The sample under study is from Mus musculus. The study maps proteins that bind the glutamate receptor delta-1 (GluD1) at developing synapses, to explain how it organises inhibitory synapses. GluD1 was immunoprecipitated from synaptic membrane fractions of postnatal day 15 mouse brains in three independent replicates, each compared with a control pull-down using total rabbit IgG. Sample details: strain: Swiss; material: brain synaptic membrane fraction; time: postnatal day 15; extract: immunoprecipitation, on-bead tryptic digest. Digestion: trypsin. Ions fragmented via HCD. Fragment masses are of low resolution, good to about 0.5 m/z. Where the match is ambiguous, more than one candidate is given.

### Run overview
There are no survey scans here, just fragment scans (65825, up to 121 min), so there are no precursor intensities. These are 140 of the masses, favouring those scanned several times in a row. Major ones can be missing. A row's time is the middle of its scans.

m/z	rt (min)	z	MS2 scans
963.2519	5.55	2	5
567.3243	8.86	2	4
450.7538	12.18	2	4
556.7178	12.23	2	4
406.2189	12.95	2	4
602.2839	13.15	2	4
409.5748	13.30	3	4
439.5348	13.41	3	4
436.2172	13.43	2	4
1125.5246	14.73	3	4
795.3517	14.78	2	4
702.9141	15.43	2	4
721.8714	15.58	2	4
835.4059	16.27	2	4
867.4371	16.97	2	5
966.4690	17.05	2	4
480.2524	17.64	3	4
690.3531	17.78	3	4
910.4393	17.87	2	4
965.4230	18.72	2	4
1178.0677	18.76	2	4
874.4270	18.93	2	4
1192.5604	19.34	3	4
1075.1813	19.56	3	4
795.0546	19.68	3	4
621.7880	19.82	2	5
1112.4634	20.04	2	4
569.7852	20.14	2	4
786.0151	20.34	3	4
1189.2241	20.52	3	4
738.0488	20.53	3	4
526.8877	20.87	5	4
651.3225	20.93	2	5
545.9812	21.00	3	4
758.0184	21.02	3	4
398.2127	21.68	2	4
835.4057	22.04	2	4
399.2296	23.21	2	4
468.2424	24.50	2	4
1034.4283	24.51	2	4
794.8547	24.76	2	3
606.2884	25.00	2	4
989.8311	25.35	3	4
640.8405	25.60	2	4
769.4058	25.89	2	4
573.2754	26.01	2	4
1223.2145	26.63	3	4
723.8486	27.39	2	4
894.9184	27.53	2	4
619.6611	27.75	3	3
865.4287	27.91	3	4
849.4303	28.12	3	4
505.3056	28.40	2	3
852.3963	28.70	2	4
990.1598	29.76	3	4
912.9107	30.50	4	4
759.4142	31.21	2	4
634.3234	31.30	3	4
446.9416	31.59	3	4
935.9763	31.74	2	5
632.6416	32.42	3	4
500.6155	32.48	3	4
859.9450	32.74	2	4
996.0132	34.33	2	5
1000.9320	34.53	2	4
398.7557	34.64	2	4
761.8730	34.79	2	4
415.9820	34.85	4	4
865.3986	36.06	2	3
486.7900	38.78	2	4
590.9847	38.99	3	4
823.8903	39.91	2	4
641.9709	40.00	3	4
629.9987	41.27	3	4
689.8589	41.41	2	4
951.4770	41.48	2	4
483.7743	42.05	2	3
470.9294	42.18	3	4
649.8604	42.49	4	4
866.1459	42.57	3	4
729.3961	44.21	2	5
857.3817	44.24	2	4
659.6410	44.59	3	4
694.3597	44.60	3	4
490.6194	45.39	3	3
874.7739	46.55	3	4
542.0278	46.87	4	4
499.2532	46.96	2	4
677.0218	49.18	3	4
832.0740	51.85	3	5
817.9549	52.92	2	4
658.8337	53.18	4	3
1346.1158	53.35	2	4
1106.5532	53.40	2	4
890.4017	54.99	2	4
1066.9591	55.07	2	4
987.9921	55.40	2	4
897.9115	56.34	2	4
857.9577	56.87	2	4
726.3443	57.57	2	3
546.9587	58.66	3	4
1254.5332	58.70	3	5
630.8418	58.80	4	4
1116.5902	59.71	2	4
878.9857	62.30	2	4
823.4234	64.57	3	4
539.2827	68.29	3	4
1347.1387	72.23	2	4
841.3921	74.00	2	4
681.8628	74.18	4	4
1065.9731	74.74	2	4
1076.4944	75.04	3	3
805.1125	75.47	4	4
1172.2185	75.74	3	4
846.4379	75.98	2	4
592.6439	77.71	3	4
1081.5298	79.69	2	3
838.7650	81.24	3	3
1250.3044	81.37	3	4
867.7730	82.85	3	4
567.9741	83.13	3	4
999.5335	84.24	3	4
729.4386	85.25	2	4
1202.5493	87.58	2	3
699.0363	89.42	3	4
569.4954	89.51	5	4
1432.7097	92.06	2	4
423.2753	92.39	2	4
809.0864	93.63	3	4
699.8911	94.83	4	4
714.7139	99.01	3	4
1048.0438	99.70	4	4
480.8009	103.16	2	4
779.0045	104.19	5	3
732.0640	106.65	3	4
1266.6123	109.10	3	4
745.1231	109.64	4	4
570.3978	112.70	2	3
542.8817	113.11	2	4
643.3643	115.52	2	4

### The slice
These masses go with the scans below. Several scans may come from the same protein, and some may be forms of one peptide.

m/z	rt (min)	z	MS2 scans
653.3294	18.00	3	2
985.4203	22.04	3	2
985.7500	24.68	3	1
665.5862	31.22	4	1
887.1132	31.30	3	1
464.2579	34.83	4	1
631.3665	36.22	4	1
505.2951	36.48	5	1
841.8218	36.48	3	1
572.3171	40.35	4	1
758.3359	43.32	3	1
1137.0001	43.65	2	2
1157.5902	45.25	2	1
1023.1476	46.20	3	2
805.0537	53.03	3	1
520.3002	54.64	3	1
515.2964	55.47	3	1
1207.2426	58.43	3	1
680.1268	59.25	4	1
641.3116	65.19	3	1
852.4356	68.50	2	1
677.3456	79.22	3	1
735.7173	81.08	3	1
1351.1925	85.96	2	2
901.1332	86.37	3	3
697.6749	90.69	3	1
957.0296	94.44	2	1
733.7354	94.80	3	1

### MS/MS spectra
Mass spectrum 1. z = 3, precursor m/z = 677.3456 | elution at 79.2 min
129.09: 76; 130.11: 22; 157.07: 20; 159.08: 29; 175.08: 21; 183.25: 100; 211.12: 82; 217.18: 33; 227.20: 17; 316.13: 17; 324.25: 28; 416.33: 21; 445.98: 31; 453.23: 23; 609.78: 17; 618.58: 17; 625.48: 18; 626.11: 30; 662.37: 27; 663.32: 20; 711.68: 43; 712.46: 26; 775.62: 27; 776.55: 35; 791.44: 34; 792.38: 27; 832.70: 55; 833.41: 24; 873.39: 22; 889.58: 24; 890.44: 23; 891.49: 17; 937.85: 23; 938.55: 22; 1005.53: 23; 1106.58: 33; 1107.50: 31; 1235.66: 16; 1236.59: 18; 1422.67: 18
Hits:
- GVPLLEWETDVEMDKLR, 99%
From: H(+)/Cl(-) exchange transporter 6 (Clcn6, O35454)
Fragment assignments: y1 (175.08) | y3 (416.33) | y5 (662.37) | y6 (791.44) | y7(2+) (445.98) | y8 (1005.53) | y9 (1106.58) | y10 (1235.66) | y10(2+) (618.58) | y11(2+) (711.68) | y13(2+) (832.70) | y15(2+) (937.85) | y15(3+) (625.48) | b2 (157.07) | y7-NH3 (873.39) | a2 (129.09) | y10-NH3(2+) or y10-H2O(2+) (609.78) | W immonium (159.08)

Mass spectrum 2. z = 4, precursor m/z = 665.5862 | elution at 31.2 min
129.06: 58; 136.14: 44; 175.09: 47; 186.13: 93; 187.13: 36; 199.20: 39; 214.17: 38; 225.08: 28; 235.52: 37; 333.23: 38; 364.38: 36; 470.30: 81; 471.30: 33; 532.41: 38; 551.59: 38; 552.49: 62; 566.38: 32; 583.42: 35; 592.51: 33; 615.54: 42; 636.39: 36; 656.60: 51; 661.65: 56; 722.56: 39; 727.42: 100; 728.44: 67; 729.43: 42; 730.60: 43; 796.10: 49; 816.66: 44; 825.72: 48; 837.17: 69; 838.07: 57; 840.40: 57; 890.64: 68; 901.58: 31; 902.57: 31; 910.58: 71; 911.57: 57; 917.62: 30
Hits:
- LRPYFEGLSHSSSQTEIGSIHSAR, 90%
From: Phosphofurin acidic cluster sorting protein 2 (Pacs2, Q3V3Q7)
Fragment assignments: y1 (175.09) | y3 (333.23) | y4 (470.30) | y5 (583.42) | y7 (727.42) | y8 (840.40) | y14(2+) (730.60) | b9(2+) (532.41) | b16(2+) (910.58) | Y immonium (136.14) | y4 iso1 (471.30)

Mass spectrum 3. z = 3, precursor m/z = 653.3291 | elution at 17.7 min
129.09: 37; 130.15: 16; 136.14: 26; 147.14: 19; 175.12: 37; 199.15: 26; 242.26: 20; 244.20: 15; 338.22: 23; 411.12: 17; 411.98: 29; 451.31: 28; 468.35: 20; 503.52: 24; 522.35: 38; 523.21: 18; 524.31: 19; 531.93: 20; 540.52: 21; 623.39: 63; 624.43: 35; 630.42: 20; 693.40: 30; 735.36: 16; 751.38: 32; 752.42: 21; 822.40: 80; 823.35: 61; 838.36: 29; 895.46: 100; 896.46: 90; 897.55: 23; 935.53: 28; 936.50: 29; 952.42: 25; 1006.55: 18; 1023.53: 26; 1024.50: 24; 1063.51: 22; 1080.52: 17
Hits:
- SPNHGTVELQGSQTALYR, 99%
From: Plakophilin-4 (Pkp4, Q68FH0)
Fragment assignments: y1 (175.12) | y2 (338.22) | y3 (451.31) | y4 (522.35) | y5 (623.39) | y6 (751.38) | y7 (838.36) | y8 (895.46) | y9 (1023.53) | b7 (693.40) | b8 (822.40) | b8(2+) (411.98) | b9 (935.53) | b9(2+) (468.35) | b10 (1063.51) | y9-NH3 (1006.55) | Y immonium (136.14) | y4 iso1 (523.21)

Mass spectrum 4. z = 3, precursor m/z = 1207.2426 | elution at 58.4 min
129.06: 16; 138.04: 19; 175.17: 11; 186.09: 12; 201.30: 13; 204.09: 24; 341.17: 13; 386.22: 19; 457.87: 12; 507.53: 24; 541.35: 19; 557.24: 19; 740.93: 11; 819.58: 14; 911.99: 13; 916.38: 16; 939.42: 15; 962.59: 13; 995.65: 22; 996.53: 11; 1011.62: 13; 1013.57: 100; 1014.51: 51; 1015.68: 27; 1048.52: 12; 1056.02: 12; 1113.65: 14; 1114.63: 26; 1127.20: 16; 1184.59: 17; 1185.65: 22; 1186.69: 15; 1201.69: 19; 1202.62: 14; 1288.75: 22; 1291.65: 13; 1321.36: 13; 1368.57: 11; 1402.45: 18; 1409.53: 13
Hits:
- VGIVEPSSATSGDSDDAAPSSSSILSSTPPSASTSPAAK at M+1, 60%
From: Phosphofurin acidic cluster sorting protein 2 (Pacs2, Q3V3Q7), if the peptide is right
Fragment assignments: y4 (386.22) | y9 (819.58) | y10 (916.38) | y11 (1013.57) | y11(2+) (507.53) | y12 (1114.63) | y13 (1201.69) | y14 (1288.75) | y6-NH3 (557.24) | y11-H2O (995.65) | y13-NH3 (1184.59) | a2 or y1-H2O (129.06) | y11-H2O iso1 (996.53) | y11 iso1 (1014.51) | y13 iso1 (1202.62)

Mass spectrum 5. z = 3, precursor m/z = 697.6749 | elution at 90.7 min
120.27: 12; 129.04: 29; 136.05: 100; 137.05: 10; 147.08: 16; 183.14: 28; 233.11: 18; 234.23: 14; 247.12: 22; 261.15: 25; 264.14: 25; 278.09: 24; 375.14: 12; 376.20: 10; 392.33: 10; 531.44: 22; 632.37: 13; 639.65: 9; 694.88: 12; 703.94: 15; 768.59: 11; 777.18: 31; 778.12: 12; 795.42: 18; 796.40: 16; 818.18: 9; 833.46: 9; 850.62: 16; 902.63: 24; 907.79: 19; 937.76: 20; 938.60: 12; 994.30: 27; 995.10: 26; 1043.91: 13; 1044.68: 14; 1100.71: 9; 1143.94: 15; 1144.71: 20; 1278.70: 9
Hits:
- YNNFFQDLAWRDLFNK, 90%
From: Phosphofurin acidic cluster sorting protein 2 (Pacs2, Q3V3Q7)
Fragment assignments: y1 (147.08) | y2 (261.15) | y10(2+) (639.65) | y12(2+) (777.18) | y13(2+) (850.62) | b2 (278.09) | b3 (392.33) | y1-H2O (129.04) | b3-NH3 (375.14) | b13-H2O(2+) (833.46) | F immonium (120.27) | Y immonium (136.05)

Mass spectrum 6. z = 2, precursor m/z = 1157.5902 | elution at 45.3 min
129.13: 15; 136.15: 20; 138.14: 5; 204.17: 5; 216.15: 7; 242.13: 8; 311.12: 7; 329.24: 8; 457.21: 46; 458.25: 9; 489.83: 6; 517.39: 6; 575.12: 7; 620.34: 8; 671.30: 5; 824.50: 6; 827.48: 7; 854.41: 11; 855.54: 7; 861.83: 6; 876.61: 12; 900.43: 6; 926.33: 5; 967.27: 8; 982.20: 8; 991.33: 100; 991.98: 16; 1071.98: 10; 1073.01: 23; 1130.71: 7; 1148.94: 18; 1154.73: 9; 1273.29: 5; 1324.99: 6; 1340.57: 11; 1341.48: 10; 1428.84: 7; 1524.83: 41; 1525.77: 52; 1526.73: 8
Hits:
- GLYPGSSKPSPIYISSYSSPAR, 90%
From: Plakophilin-4 (Pkp4, Q68FH0)
Fragment assignments: y5 (517.39) | y8 (854.41) | y10 (1130.71) | y12 (1340.57) | y14 (1524.83) | y19(2+) (991.33) | y20(2+) (1073.01) | b6 (575.12) | y19-H2O(2+) (982.20) | precursor-H2O(2+) (1148.94) | Y immonium (136.15) | y8 iso1 (855.54) | y12 iso1 (1341.48)

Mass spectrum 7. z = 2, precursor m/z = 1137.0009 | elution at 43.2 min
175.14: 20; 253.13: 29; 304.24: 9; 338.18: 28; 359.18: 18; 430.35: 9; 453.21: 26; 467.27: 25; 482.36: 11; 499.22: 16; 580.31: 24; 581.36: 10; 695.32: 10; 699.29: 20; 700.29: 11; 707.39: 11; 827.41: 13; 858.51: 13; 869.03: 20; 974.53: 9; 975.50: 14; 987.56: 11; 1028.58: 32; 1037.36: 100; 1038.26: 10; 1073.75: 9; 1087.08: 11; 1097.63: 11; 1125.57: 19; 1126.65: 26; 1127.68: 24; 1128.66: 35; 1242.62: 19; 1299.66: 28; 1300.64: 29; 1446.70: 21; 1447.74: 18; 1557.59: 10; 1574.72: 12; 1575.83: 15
Hits:
- TVHDMDQFGQQQYDIYER, 99%
From: Plakophilin-4 (Pkp4, Q68FH0)
Fragment assignments: y1 (175.14) | y2 (304.24) | y3 (467.27) | y4 (580.31) | y5 (695.32) | y6 (858.51) | y9 (1242.62) | y10 (1299.66) | y11 (1446.70) | y12 (1574.72) | y16(2+) (1037.36) | b3 (338.18) | b4 (453.21) | b6 (699.29) | b7 (827.41) | b8 (974.53) | y4 iso1 (581.36) | b6 iso1 (700.29) | y11 iso1 (1447.74)

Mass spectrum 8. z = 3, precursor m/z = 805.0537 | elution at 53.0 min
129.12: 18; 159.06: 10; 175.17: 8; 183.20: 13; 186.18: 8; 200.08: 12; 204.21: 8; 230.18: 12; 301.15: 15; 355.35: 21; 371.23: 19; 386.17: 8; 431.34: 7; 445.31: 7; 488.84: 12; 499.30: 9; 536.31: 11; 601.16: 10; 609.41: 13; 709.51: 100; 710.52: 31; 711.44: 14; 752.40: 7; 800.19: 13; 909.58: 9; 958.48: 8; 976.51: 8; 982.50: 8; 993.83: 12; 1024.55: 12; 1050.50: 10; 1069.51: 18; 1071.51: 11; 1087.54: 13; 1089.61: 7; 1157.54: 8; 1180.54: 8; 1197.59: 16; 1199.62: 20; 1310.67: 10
Hits:
- GGAEAAGSAGGAAGGDMTDSIPLQPVR, 90%
From: Phospholipid-transporting ATPase (Atp9a, Q6DI68)
Fragment assignments: y1 (175.17) | y3 (371.23) | y4 (499.30) | y6 (709.51) | y6(2+) (355.35) | y8 (909.58) | y9 (1024.55) | y23(2+) (1050.50) | b5 (386.17) | b8 (601.16) | b8(2+) (301.15) | b16 (1157.54) | b3 or y3(2+) (186.18) | y6 iso1 (710.52)

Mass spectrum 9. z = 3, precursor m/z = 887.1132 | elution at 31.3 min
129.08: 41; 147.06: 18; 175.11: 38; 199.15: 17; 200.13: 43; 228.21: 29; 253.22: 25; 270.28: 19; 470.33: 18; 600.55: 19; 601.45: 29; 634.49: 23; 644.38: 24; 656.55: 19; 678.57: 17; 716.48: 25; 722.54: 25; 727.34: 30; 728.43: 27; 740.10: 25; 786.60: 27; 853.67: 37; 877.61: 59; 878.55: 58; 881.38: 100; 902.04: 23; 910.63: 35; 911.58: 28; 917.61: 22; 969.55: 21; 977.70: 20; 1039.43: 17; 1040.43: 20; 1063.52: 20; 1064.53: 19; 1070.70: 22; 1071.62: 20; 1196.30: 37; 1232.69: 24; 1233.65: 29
The same neutral mass as scan 2, at another charge and at about the same time. Shared peaks include that scan's b16(2+), y1, y4 and y7.
Hits:
- LRPYFEGLSHSSSQTEIGSIHSAR, 90%
From: Phosphofurin acidic cluster sorting protein 2 (Pacs2, Q3V3Q7)
Fragment assignments: y1 (175.11) | y4 (470.33) | y7 (727.34) | y9 (969.55) | y10 (1070.70) | b2 (270.28) | b9 (1063.52) | b11(2+) (644.38) | b16(2+) (910.63) | b19(2+) (1039.43) | y2-H2O (228.21) | y12-H2O(2+) (634.49) | b2-NH3 (253.22) | b13-H2O(2+) (722.54) | b14-H2O(2+) (786.60) | precursor-H2O(3+) (881.38)

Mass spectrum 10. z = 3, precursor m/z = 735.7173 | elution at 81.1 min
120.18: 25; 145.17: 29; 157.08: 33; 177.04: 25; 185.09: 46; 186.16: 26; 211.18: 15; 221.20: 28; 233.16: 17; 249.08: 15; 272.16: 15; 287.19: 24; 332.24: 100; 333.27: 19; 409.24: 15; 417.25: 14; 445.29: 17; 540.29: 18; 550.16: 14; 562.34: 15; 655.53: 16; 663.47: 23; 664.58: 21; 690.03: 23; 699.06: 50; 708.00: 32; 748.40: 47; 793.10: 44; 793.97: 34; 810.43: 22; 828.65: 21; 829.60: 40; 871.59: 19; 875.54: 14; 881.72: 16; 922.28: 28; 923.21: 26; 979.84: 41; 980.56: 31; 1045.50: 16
Hits:
- ALFLPPMTLPPHGPASGSSVAAS, 90%
From: Protein C10 (Grcc10, O35127)
Fragment assignments: y2 (177.04) | b2 (185.09) | b3 (332.24) | b4 (445.29) | b8 (871.59) | b20(2+) (979.84) | a2 (157.08) | a4 or y5-NH3 (417.25) | F immonium (120.18)

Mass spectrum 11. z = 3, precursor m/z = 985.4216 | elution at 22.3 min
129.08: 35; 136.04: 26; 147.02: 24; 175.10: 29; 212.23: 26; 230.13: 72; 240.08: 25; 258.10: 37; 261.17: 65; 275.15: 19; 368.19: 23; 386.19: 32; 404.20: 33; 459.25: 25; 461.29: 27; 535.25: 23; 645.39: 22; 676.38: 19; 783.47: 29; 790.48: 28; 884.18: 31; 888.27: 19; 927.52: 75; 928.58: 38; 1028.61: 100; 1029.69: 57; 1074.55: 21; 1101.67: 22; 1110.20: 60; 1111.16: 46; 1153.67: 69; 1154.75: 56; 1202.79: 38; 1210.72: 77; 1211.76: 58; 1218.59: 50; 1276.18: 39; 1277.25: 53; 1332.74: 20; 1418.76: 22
Hits:
- SSTQMNSYSDSGYQEAGSFHNSQTVNK, 99%
From: Plakophilin-4 (Pkp4, Q68FH0)
Fragment assignments: y2 (261.17) | y4 (461.29) | y6 (676.38) | y7 (790.48) | y8 (927.52) | y9 (1074.55) | y11 (1218.59) | y12(2+) (645.39) | y13 (1418.76) | y16(2+) (884.18) | y19(2+) (1028.61) | y20(2+) (1110.20) | y21(2+) (1153.67) | y22(2+) (1210.72) | y23(2+) (1276.18) | b2 (175.10) | b4 (404.20) | b5 (535.25) | y1-H2O (129.08) | b3-H2O (258.10) | b4-H2O (386.19) | y1 or a2 (147.02) | b17-H2O(2+) or y24-NH3(3+) (888.27) | Y immonium (136.04) | y8 iso1 (928.58)

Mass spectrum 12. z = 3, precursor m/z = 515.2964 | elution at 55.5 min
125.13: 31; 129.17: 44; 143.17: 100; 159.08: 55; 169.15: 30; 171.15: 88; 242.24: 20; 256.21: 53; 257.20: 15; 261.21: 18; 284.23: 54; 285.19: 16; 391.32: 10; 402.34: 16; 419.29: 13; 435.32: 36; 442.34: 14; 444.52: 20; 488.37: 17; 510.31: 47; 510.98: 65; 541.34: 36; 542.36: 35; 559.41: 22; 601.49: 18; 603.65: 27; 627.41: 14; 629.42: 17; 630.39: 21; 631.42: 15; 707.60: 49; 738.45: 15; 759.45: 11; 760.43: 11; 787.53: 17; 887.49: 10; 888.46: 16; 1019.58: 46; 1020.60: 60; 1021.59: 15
Hits:
- AVAPWPALHININK, 99%
From: Erythrocyte membrane protein band 4.1 like 4b (Epb41l4b, A2ALK6)
Fragment assignments: y2 (261.21) | y4 (488.37) | y5 (601.49) | y6 (738.45) | y9 (1019.58) | y9(2+) (510.31) | y10(2+) (603.65) | y11(3+) (435.32) | b2 (171.15) | b3 (242.24) | y1-H2O (129.17) | a2 (143.17) | W immonium (159.08)

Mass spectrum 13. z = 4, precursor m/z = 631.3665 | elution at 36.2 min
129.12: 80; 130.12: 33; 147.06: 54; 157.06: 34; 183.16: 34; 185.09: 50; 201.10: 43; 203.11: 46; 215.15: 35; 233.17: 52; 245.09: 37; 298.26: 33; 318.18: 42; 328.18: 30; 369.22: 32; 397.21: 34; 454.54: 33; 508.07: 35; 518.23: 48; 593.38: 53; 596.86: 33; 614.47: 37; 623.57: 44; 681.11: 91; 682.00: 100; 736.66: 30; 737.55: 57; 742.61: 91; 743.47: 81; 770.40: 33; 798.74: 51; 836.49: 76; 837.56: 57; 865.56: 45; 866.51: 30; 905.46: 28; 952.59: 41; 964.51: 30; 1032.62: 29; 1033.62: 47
Hits:
- SPIPIRVEAAQPAVEKPEIKPPR, 90%
From: Erythrocyte membrane protein band 4.1 like 4b (Epb41l4b, A2ALK6)
Fragment assignments: y3 (369.22) | y7 (836.49) | y8 (964.51) | y12(2+) (681.11) | y12(3+) (454.54) | y20(3+) (742.61) | b2 (185.09) | b3 (298.26) | a2 or y1-H2O (157.06)

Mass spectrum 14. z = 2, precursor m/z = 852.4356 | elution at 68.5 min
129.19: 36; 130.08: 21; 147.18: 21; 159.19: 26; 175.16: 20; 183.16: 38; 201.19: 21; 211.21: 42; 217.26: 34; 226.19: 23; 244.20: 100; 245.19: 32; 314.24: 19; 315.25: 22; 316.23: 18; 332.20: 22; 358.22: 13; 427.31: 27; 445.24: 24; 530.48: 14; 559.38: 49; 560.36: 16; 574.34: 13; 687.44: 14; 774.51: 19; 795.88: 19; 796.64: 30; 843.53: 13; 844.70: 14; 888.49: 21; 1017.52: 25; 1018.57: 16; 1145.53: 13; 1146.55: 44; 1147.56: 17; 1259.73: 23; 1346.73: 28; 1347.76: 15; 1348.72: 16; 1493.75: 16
Hits:
- LPFSLEENGGTPFAPK, 99%
From: Erythrocyte membrane protein band 4.1 like 4b (Epb41l4b, A2ALK6)
Fragment assignments: y1 (147.18) | y2 (244.20) | y3 (315.25) | y5 (559.38) | y8 (774.51) | y9 (888.49) | y10 (1017.52) | y11 (1146.55) | y12 (1259.73) | y13 (1346.73) | y14 (1493.75) | y15(2+) (795.88) | b2 (211.21) | b3 (358.22) | b4 (445.24) | b6 (687.44) | b11 (1145.53) | y1-H2O (129.19) | y2-H2O (226.19) | b4-H2O (427.31) | a2 (183.16) | a5 (530.48) | precursor-H2O(2+) (843.53) | y5 iso1 (560.36) | y10 iso1 (1018.57) | y11 iso1 (1147.56) | y13 iso1 (1347.76)

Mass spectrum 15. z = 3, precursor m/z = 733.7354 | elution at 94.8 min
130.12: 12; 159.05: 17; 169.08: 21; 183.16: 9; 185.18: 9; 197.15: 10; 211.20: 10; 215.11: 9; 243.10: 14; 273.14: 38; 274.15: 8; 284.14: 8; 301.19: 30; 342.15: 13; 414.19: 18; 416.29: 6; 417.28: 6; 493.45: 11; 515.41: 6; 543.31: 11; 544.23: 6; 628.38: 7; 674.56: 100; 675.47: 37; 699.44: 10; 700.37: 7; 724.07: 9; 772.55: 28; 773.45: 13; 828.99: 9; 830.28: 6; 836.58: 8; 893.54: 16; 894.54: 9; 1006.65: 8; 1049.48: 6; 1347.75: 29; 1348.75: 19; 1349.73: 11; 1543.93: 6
Hits:
- NWIEIPVPEDIGHALVQIR, 99%
From: Contactin-2 (Cntn2, Q61330)
Fragment assignments: y3 (416.29) | y4 (515.41) | y5 (628.38) | y6 (699.44) | y7 (836.58) | y8 (893.54) | y9 (1006.65) | y12 (1347.75) | y12(2+) (674.56) | y13(2+) (724.07) | y14 (1543.93) | y14(2+) (772.55) | y15(2+) (828.99) | b2 (301.19) | b3 (414.19) | b4 (543.31) | b2-NH3 (284.14) | a2 (273.14) | W immonium (159.05) | y8 iso1 (894.54) | y12 iso1 (1348.75)

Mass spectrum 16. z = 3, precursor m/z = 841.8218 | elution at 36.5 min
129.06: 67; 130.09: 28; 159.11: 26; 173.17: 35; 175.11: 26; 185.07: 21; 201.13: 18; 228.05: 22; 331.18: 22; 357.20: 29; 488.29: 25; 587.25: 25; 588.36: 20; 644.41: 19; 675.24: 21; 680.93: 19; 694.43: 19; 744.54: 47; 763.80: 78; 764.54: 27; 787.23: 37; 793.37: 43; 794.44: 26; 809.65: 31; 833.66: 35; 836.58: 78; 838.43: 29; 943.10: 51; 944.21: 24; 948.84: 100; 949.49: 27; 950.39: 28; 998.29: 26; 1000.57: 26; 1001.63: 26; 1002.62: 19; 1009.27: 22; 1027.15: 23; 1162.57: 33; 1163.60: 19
Hits:
- SPIPIRVEAAQPAVEKPEIKPPR at M+1, 40%
From: Erythrocyte membrane protein band 4.1 like 4b (Epb41l4b, A2ALK6), if the peptide is right
Fragment assignments: y1 (175.11) | y7 (836.58) | y12(2+) (680.93) | b2 (185.07) | b11 (1162.57) | b11 iso1 (1163.60)

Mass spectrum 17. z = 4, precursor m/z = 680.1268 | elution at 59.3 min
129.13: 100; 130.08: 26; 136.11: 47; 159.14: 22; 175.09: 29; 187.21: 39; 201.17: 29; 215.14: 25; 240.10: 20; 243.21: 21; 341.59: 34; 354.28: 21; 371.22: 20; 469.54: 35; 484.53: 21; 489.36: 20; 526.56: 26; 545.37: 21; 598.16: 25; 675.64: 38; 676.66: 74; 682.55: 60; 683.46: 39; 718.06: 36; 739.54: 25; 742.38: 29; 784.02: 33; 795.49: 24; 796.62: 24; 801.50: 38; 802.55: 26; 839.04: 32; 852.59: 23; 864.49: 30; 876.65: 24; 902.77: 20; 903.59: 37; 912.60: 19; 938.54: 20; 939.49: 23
Hits:
- KEIEELKQELILAEIHNGVEQVR, 99%
From: Aminoacyl tRNA synthase complex-interacting multifunctional protein 1 (Aimp1, P31230)
Fragment assignments: y1 (175.09) | y7 (801.50) | y8 (938.54) | y9(2+) (526.56) | y13(2+) (739.54) | b3 (371.22) | b6 (742.38) | b2-H2O (240.10) | b3-NH3 (354.28) | precursor-H2O(4+) (675.64)

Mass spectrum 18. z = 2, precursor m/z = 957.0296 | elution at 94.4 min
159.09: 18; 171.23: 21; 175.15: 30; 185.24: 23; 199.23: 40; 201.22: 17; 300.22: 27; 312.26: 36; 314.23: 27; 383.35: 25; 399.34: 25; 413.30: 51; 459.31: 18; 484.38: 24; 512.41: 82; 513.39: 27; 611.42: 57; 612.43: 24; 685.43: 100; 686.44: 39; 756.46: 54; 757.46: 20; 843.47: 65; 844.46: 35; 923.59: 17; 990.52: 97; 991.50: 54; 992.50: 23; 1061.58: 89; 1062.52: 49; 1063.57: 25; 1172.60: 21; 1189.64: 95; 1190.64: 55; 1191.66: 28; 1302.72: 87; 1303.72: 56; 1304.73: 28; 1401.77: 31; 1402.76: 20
Hits:
- VVLAEVIQAFSAPENAVR, 99%
From: Protein C10 (Grcc10, O35127)
Fragment assignments: y1 (175.15) | y4 (459.31) | y6 (685.43) | y7 (756.46) | y8 (843.47) | y9 (990.52) | y10 (1061.58) | y11 (1189.64) | y12 (1302.72) | y13 (1401.77) | b2 (199.23) | b3 (312.26) | b4 (383.35) | b5 (512.41) | b6 (611.42) | b9 (923.59) | y11-NH3 (1172.60) | a2 (171.23) | a5 (484.38) | b5 iso1 (513.39) | b6 iso1 (612.43) | y6 iso1 (686.44) | y7 iso1 (757.46) | y8 iso1 (844.46) | y9 iso1 (991.50) | y10 iso1 (1062.52) | y11 iso1 (1190.64) | y12 iso1 (1303.72) | y13 iso1 (1402.76)

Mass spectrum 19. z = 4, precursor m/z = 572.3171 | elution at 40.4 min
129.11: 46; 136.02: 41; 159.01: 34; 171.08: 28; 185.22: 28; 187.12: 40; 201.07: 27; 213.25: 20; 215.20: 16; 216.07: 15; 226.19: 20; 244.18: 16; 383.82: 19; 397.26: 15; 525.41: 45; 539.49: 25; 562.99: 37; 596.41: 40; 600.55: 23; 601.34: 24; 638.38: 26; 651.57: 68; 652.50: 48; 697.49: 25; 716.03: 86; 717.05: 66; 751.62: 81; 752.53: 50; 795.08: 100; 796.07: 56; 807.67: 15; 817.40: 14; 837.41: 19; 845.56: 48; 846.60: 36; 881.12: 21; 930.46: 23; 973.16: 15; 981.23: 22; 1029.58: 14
Hits:
- KPVSLATSAETLRQELEREK at M+1, 90%
From: Erythrocyte membrane protein band 4.1 like 4b (Epb41l4b, A2ALK6)
Fragment assignments: y10(2+) (651.57) | y11(2+) (716.03) | y12(2+) (751.62) | y13(2+) (795.08) | y14(2+) (845.56) | y15(2+) (881.12) | y17(2+) (981.23) | b2 (226.19) | b5 (525.41) | b6 (596.41) | b7 (697.49) | y1-H2O (129.11) | b9-H2O or y14-NH3(2+) (837.41)

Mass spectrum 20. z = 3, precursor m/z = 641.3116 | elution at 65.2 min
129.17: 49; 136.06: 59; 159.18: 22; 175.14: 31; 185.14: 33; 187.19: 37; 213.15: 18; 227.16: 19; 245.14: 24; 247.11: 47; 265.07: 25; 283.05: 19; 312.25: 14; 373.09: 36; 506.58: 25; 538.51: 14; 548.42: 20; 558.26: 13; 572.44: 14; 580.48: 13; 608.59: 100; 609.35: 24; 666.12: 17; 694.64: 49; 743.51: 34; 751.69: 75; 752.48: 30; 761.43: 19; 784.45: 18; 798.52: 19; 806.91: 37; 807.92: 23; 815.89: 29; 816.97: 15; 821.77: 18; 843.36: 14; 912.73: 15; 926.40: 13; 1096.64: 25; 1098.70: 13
Hits:
- EYQNGDGFGYLLSFRR, 99%
From: Contactin-2 (Cntn2, Q61330)
Fragment assignments: y1 (175.14) | y8(2+) (506.58) | y10(2+) (608.59) | y11(2+) (666.12) | y12(2+) (694.64) | y13(2+) (751.69) | y14(2+) (815.89) | y4-NH3 (548.42) | a2 (265.07) | Y immonium (136.06)

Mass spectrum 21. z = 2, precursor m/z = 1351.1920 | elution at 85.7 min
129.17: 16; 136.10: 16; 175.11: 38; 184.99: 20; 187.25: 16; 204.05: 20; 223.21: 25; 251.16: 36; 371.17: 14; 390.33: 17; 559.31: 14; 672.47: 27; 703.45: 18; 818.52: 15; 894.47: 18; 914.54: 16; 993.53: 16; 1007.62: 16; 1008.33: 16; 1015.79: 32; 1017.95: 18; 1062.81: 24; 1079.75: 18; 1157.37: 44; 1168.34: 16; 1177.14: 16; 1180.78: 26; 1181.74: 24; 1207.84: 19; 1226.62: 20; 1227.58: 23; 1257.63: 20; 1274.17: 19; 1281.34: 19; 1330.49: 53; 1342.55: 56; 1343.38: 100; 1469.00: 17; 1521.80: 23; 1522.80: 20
Hits:
- HLTPLGREFEGEEEYLEILGITR, 90%
From: Limbic system-associated membrane protein (Lsamp, Q8BLK3)
Fragment assignments: y1 (175.11) | y5 (559.31) | y6 (672.47) | y8 (914.54) | y13 (1521.80) | y21(2+) (1226.62) | b2 (251.16) | b10 (1180.78) | b15(2+) (894.47) | b17(2+) (1015.79) | b20(2+) (1157.37) | y3-H2O (371.17) | a2 (223.21) | precursor-H2O(2+) (1342.55) | Y immonium (136.10) | y13 iso1 (1522.80)

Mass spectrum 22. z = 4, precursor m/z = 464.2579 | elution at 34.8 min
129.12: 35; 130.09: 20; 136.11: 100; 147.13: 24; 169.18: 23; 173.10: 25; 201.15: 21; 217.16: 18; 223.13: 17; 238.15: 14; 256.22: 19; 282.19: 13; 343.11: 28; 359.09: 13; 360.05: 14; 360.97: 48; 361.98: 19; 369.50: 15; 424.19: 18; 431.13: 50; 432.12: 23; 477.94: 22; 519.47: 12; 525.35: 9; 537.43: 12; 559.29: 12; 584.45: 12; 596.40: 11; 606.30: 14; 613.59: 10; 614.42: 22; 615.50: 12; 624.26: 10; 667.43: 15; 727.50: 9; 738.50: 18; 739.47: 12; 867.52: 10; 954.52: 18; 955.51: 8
Hits:
- LSPGTPALYSEAAAHLKK, 99%
From: Erythrocyte membrane protein band 4.1 like 4b (Epb41l4b, A2ALK6)
Fragment assignments: y1 (147.13) | y4 (525.35) | y5 (596.40) | y6 (667.43) | y7 (738.50) | y8 (867.52) | y9 (954.52) | y9(2+) (477.94) | b2 (201.15) | b7 (624.26) | y1-H2O (129.12) | b7-H2O (606.30) | a2 (173.10) | Y immonium (136.11) | y9 iso1 (955.51)

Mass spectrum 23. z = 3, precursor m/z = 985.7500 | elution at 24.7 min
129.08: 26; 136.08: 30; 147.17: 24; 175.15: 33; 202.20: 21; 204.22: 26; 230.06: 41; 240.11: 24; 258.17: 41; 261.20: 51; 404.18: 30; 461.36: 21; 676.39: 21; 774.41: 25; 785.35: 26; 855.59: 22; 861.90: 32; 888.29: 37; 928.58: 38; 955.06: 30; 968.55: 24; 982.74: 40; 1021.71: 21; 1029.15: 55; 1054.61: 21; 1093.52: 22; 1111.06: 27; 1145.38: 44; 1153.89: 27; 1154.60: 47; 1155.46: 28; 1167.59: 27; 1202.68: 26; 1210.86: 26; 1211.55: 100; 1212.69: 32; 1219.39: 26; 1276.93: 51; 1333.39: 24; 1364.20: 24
Relative to scan 11, this peptide measures about 0.99 Da heavier. Shared peaks include that scan's b2, b4, y2, y4, y6, y21(2+) and y22(2+).
Hits:
- SSTQMNSYSDSGYQEAGSFHN[Deamidated]SQTVNK, 90%
- SSTQMNSYSDSGYQEAGSFHNSQ[Deamidated]TVNK, 5%
Too few site-determining ions to place the modification firmly.
From: Plakophilin-4 (Pkp4, Q68FH0)
Fragment assignments, taking the likeliest candidate: y1 (147.17) | y2 (261.20) | y4 (461.36) | y6 (676.39) | y8 (928.58) | y19(2+) (1029.15) | y21(2+) (1153.89) | y22(2+) (1210.86) | y23(2+) (1276.93) | b2 (175.15) | b4 (404.18) | y1-H2O (129.08) | b3-H2O (258.17) | y14(2+) or y7-NH3 (774.41) | b17-H2O(2+) or y24-H2O(3+) (888.29) | Y immonium (136.08)

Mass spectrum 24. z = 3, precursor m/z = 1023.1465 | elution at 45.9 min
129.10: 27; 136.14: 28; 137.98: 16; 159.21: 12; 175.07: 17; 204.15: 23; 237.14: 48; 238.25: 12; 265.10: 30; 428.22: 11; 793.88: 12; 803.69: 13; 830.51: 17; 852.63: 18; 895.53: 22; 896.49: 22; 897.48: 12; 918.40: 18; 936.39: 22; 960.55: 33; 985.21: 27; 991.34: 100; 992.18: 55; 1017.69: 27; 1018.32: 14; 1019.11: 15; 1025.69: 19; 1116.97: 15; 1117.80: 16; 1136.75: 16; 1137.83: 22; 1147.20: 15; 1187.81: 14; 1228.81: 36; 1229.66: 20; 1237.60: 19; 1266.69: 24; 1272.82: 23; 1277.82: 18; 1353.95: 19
Hits:
- TYYS[Phospho]PVYRSPNHGTVELQGSQTALYR, 55%
- TYYSPVYRS[Phospho]PNHGTVELQGSQTALYR, 30%
Too few site-determining ions to place the modification firmly.
From: Plakophilin-4 (Pkp4, Q68FH0)
Fragment assignments, taking the likeliest candidate: y1 (175.07) | y8 (895.53) | y10 (1136.75) | y15(2+) (830.51) | y22(2+) (1237.60) | b2 (265.10) | b3 (428.22) | b14(2+) (852.63) | b14-H3PO4(2+) (803.69) | a2 (237.14) | b7-H2O or y17(2+) (936.39) | Y immonium (136.14)

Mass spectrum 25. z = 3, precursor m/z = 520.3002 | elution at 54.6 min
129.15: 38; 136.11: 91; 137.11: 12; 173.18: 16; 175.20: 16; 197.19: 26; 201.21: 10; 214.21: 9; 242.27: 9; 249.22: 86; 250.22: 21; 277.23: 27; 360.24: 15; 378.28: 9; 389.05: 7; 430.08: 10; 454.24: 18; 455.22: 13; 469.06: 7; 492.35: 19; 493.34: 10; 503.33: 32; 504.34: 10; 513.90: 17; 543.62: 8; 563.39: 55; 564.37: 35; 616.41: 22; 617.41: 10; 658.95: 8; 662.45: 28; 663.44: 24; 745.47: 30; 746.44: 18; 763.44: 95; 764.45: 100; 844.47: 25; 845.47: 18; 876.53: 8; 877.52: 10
Hits:
- QLVGRKAMTATQVR, 99%
From: Isoform 4 of Serine/threonine-protein phosphatase 2A 56 kDa regulatory subunit gamma isoform (Ppp2r5c, Q60996-4)
Fragment assignments: y1 (175.20) | y4 (503.33) | y8 (877.52) | b2 (242.27) | a2 (214.21) | y4 iso1 (504.34)

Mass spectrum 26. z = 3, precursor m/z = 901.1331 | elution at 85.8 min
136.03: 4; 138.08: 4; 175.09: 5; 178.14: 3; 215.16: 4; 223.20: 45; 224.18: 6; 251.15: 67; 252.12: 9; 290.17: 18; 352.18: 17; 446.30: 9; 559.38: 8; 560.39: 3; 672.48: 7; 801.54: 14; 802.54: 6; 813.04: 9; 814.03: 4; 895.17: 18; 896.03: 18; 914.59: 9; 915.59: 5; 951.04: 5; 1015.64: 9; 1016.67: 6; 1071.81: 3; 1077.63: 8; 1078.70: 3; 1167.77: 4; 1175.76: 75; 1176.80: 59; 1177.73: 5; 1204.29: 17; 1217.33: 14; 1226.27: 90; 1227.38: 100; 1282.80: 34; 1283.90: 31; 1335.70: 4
The same neutral mass as scan 21, in a different charge state and at about the same time. Recurring here: that scan's b2, b17(2+), y1, y5, y6, y8 and y21(2+).
Hits:
- HLTPLGREFEGEEEYLEILGITR, 99%
From: Limbic system-associated membrane protein (Lsamp, Q8BLK3)
Fragment assignments: y1 (175.09) | y4 (446.30) | y5 (559.38) | y6 (672.48) | y7 (801.54) | y8 (914.59) | y9 (1077.63) | y11 (1335.70) | y20(2+) (1175.76) | y21(2+) (1226.27) | y22(2+) (1282.80) | b2 (251.15) | b3 (352.18) | b14(2+) (813.04) | b16(2+) (951.04) | b17(2+) (1015.64) | y21-H2O(2+) (1217.33) | a2 (223.20) | precursor-H2O(3+) (895.17) | Y immonium (136.03) | y5 iso1 (560.39) | y7 iso1 (802.54) | y8 iso1 (915.59) | y9 iso1 (1078.70)

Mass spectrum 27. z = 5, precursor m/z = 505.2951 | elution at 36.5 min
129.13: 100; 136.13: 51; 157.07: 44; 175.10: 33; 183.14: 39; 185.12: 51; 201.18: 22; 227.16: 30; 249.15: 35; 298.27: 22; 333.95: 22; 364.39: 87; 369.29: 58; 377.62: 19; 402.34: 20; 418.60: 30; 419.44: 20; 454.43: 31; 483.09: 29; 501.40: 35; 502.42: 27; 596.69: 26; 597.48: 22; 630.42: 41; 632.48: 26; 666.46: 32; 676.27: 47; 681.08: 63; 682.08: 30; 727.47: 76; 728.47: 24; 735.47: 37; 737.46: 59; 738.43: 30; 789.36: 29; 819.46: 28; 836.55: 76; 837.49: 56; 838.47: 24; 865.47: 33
Same neutral mass as scan 13, at another charge and at about the same time. Recurring here: that scan's b2, b3, y3, y7, y12(2+) and y12(3+).
Hits:
- SPIPIRVEAAQPAVEKPEIKPPR, 99%
From: Erythrocyte membrane protein band 4.1 like 4b (Epb41l4b, A2ALK6)
Fragment assignments: y1 (175.10) | y3 (369.29) | y4(2+) (249.15) | y7 (836.55) | y11(2+) (632.48) | y12(2+) (681.08) | y12(3+) (454.43) | b2 (185.12) | b3 (298.27) | b12(2+) (630.42) | b19(3+) (676.27) | y7-NH3 (819.46) | a2 or y1-H2O (157.07)

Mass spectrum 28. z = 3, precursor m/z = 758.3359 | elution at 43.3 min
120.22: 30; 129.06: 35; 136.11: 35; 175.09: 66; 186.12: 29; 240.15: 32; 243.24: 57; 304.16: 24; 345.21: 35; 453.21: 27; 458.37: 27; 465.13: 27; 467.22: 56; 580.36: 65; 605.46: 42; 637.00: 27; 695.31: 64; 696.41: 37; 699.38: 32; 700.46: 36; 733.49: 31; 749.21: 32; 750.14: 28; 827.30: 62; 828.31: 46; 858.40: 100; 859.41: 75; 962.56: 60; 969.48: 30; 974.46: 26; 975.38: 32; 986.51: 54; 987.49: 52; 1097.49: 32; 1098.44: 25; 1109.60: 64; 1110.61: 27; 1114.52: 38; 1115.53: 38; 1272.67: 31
Same neutral mass as scan 7, at another charge and at about the same time. The peaks in common include that scan's b6, b7, b8, y1, y2, y3, y5 and y6.
Hits:
- TVHDMDQFGQQQYDIYER, 99%
From: Plakophilin-4 (Pkp4, Q68FH0)
Fragment assignments: y1 (175.09) | y2 (304.16) | y3 (467.22) | y5 (695.31) | y6 (858.40) | y7 (986.51) | y8 (1114.52) | b4 (453.21) | b6 (699.38) | b7 (827.30) | b8 (974.46) | y7-NH3 (969.48) | y4 or b10(2+) (580.36) | F immonium (120.22) | Y immonium (136.11) | y5 iso1 (696.41)

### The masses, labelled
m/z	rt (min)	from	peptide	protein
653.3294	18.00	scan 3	SPNHGTVELQGSQTALYR	Pkp4
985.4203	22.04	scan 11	SSTQMNSYSDSGYQEAGSFHNSQTVNK	Pkp4
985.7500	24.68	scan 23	SSTQMNSYSDSGYQEAGSFHN[Deamidated]SQTVNK (site uncertain)	Pkp4
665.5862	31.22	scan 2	LRPYFEGLSHSSSQTEIGSIHSAR	Pacs2
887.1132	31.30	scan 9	LRPYFEGLSHSSSQTEIGSIHSAR	Pacs2
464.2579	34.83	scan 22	LSPGTPALYSEAAAHLKK	Epb41l4b
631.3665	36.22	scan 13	SPIPIRVEAAQPAVEKPEIKPPR	Epb41l4b
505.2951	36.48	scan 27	SPIPIRVEAAQPAVEKPEIKPPR	Epb41l4b
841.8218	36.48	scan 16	SPIPIRVEAAQPAVEKPEIKPPR at M+1 (only a guess)	Epb41l4b, if the peptide is right
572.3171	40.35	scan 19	KPVSLATSAETLRQELEREK at M+1	Epb41l4b
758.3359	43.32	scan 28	TVHDMDQFGQQQYDIYER	Pkp4
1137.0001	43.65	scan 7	TVHDMDQFGQQQYDIYER	Pkp4
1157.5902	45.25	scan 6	GLYPGSSKPSPIYISSYSSPAR	Pkp4
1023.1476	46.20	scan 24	TYYS[Phospho]PVYRSPNHGTVELQGSQTALYR (site uncertain)	Pkp4
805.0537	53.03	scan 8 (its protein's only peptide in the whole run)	GGAEAAGSAGGAAGGDMTDSIPLQPVR	Atp9a (rests on one peptide)
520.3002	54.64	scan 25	QLVGRKAMTATQVR	Ppp2r5c
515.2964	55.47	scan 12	AVAPWPALHININK	Epb41l4b
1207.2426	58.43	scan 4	VGIVEPSSATSGDSDDAAPSSSSILSSTPPSASTSPAAK at M+1 (uncertain)	Pacs2, if the peptide is right
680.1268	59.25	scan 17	KEIEELKQELILAEIHNGVEQVR	Aimp1
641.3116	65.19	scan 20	EYQNGDGFGYLLSFRR	Cntn2
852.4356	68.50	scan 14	LPFSLEENGGTPFAPK	Epb41l4b
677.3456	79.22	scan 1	GVPLLEWETDVEMDKLR	Clcn6
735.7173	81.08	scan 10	ALFLPPMTLPPHGPASGSSVAAS	Grcc10
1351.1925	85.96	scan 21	HLTPLGREFEGEEEYLEILGITR	Lsamp
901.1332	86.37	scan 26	HLTPLGREFEGEEEYLEILGITR	Lsamp
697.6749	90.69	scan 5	YNNFFQDLAWRDLFNK	Pacs2
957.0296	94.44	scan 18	VVLAEVIQAFSAPENAVR	Grcc10
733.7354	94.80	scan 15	NWIEIPVPEDIGHALVQIR	Cntn2

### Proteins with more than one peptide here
- Scans 2, 5 and 9: 2 peptides of Phosphofurin acidic cluster sorting protein 2 (Pacs2, Q3V3Q7). These scans cover residues 289-312 and 576-591 of its 862 residues. Scan 4 may belong here too.
- Scans 3, 6, 7, 11, 23, 24 and 28: 5 peptides of Plakophilin-4 (Pkp4, Q68FH0). These scans cover residues 145-171, 356-373, 418-443 and 1081-1102 of its 1190 residues.
- Scans 10 and 18: 2 peptides of Protein C10 (Grcc10, O35127). These scans cover residues 18-35 and 104-126 of its 126 residues.
- Scans 12, 13, 14, 19, 22 and 27: 5 peptides of Erythrocyte membrane protein band 4.1 like 4b (Epb41l4b, A2ALK6). These scans cover residues 484-499, 541-558, 566-579, 645-667 and 870-889 of its 899 residues. Scan 16 may belong here too.
- Scans 15 and 20: 2 peptides of Contactin-2 (Cntn2, Q61330). These scans cover residues 739-754 and 969-987 of its 1040 residues.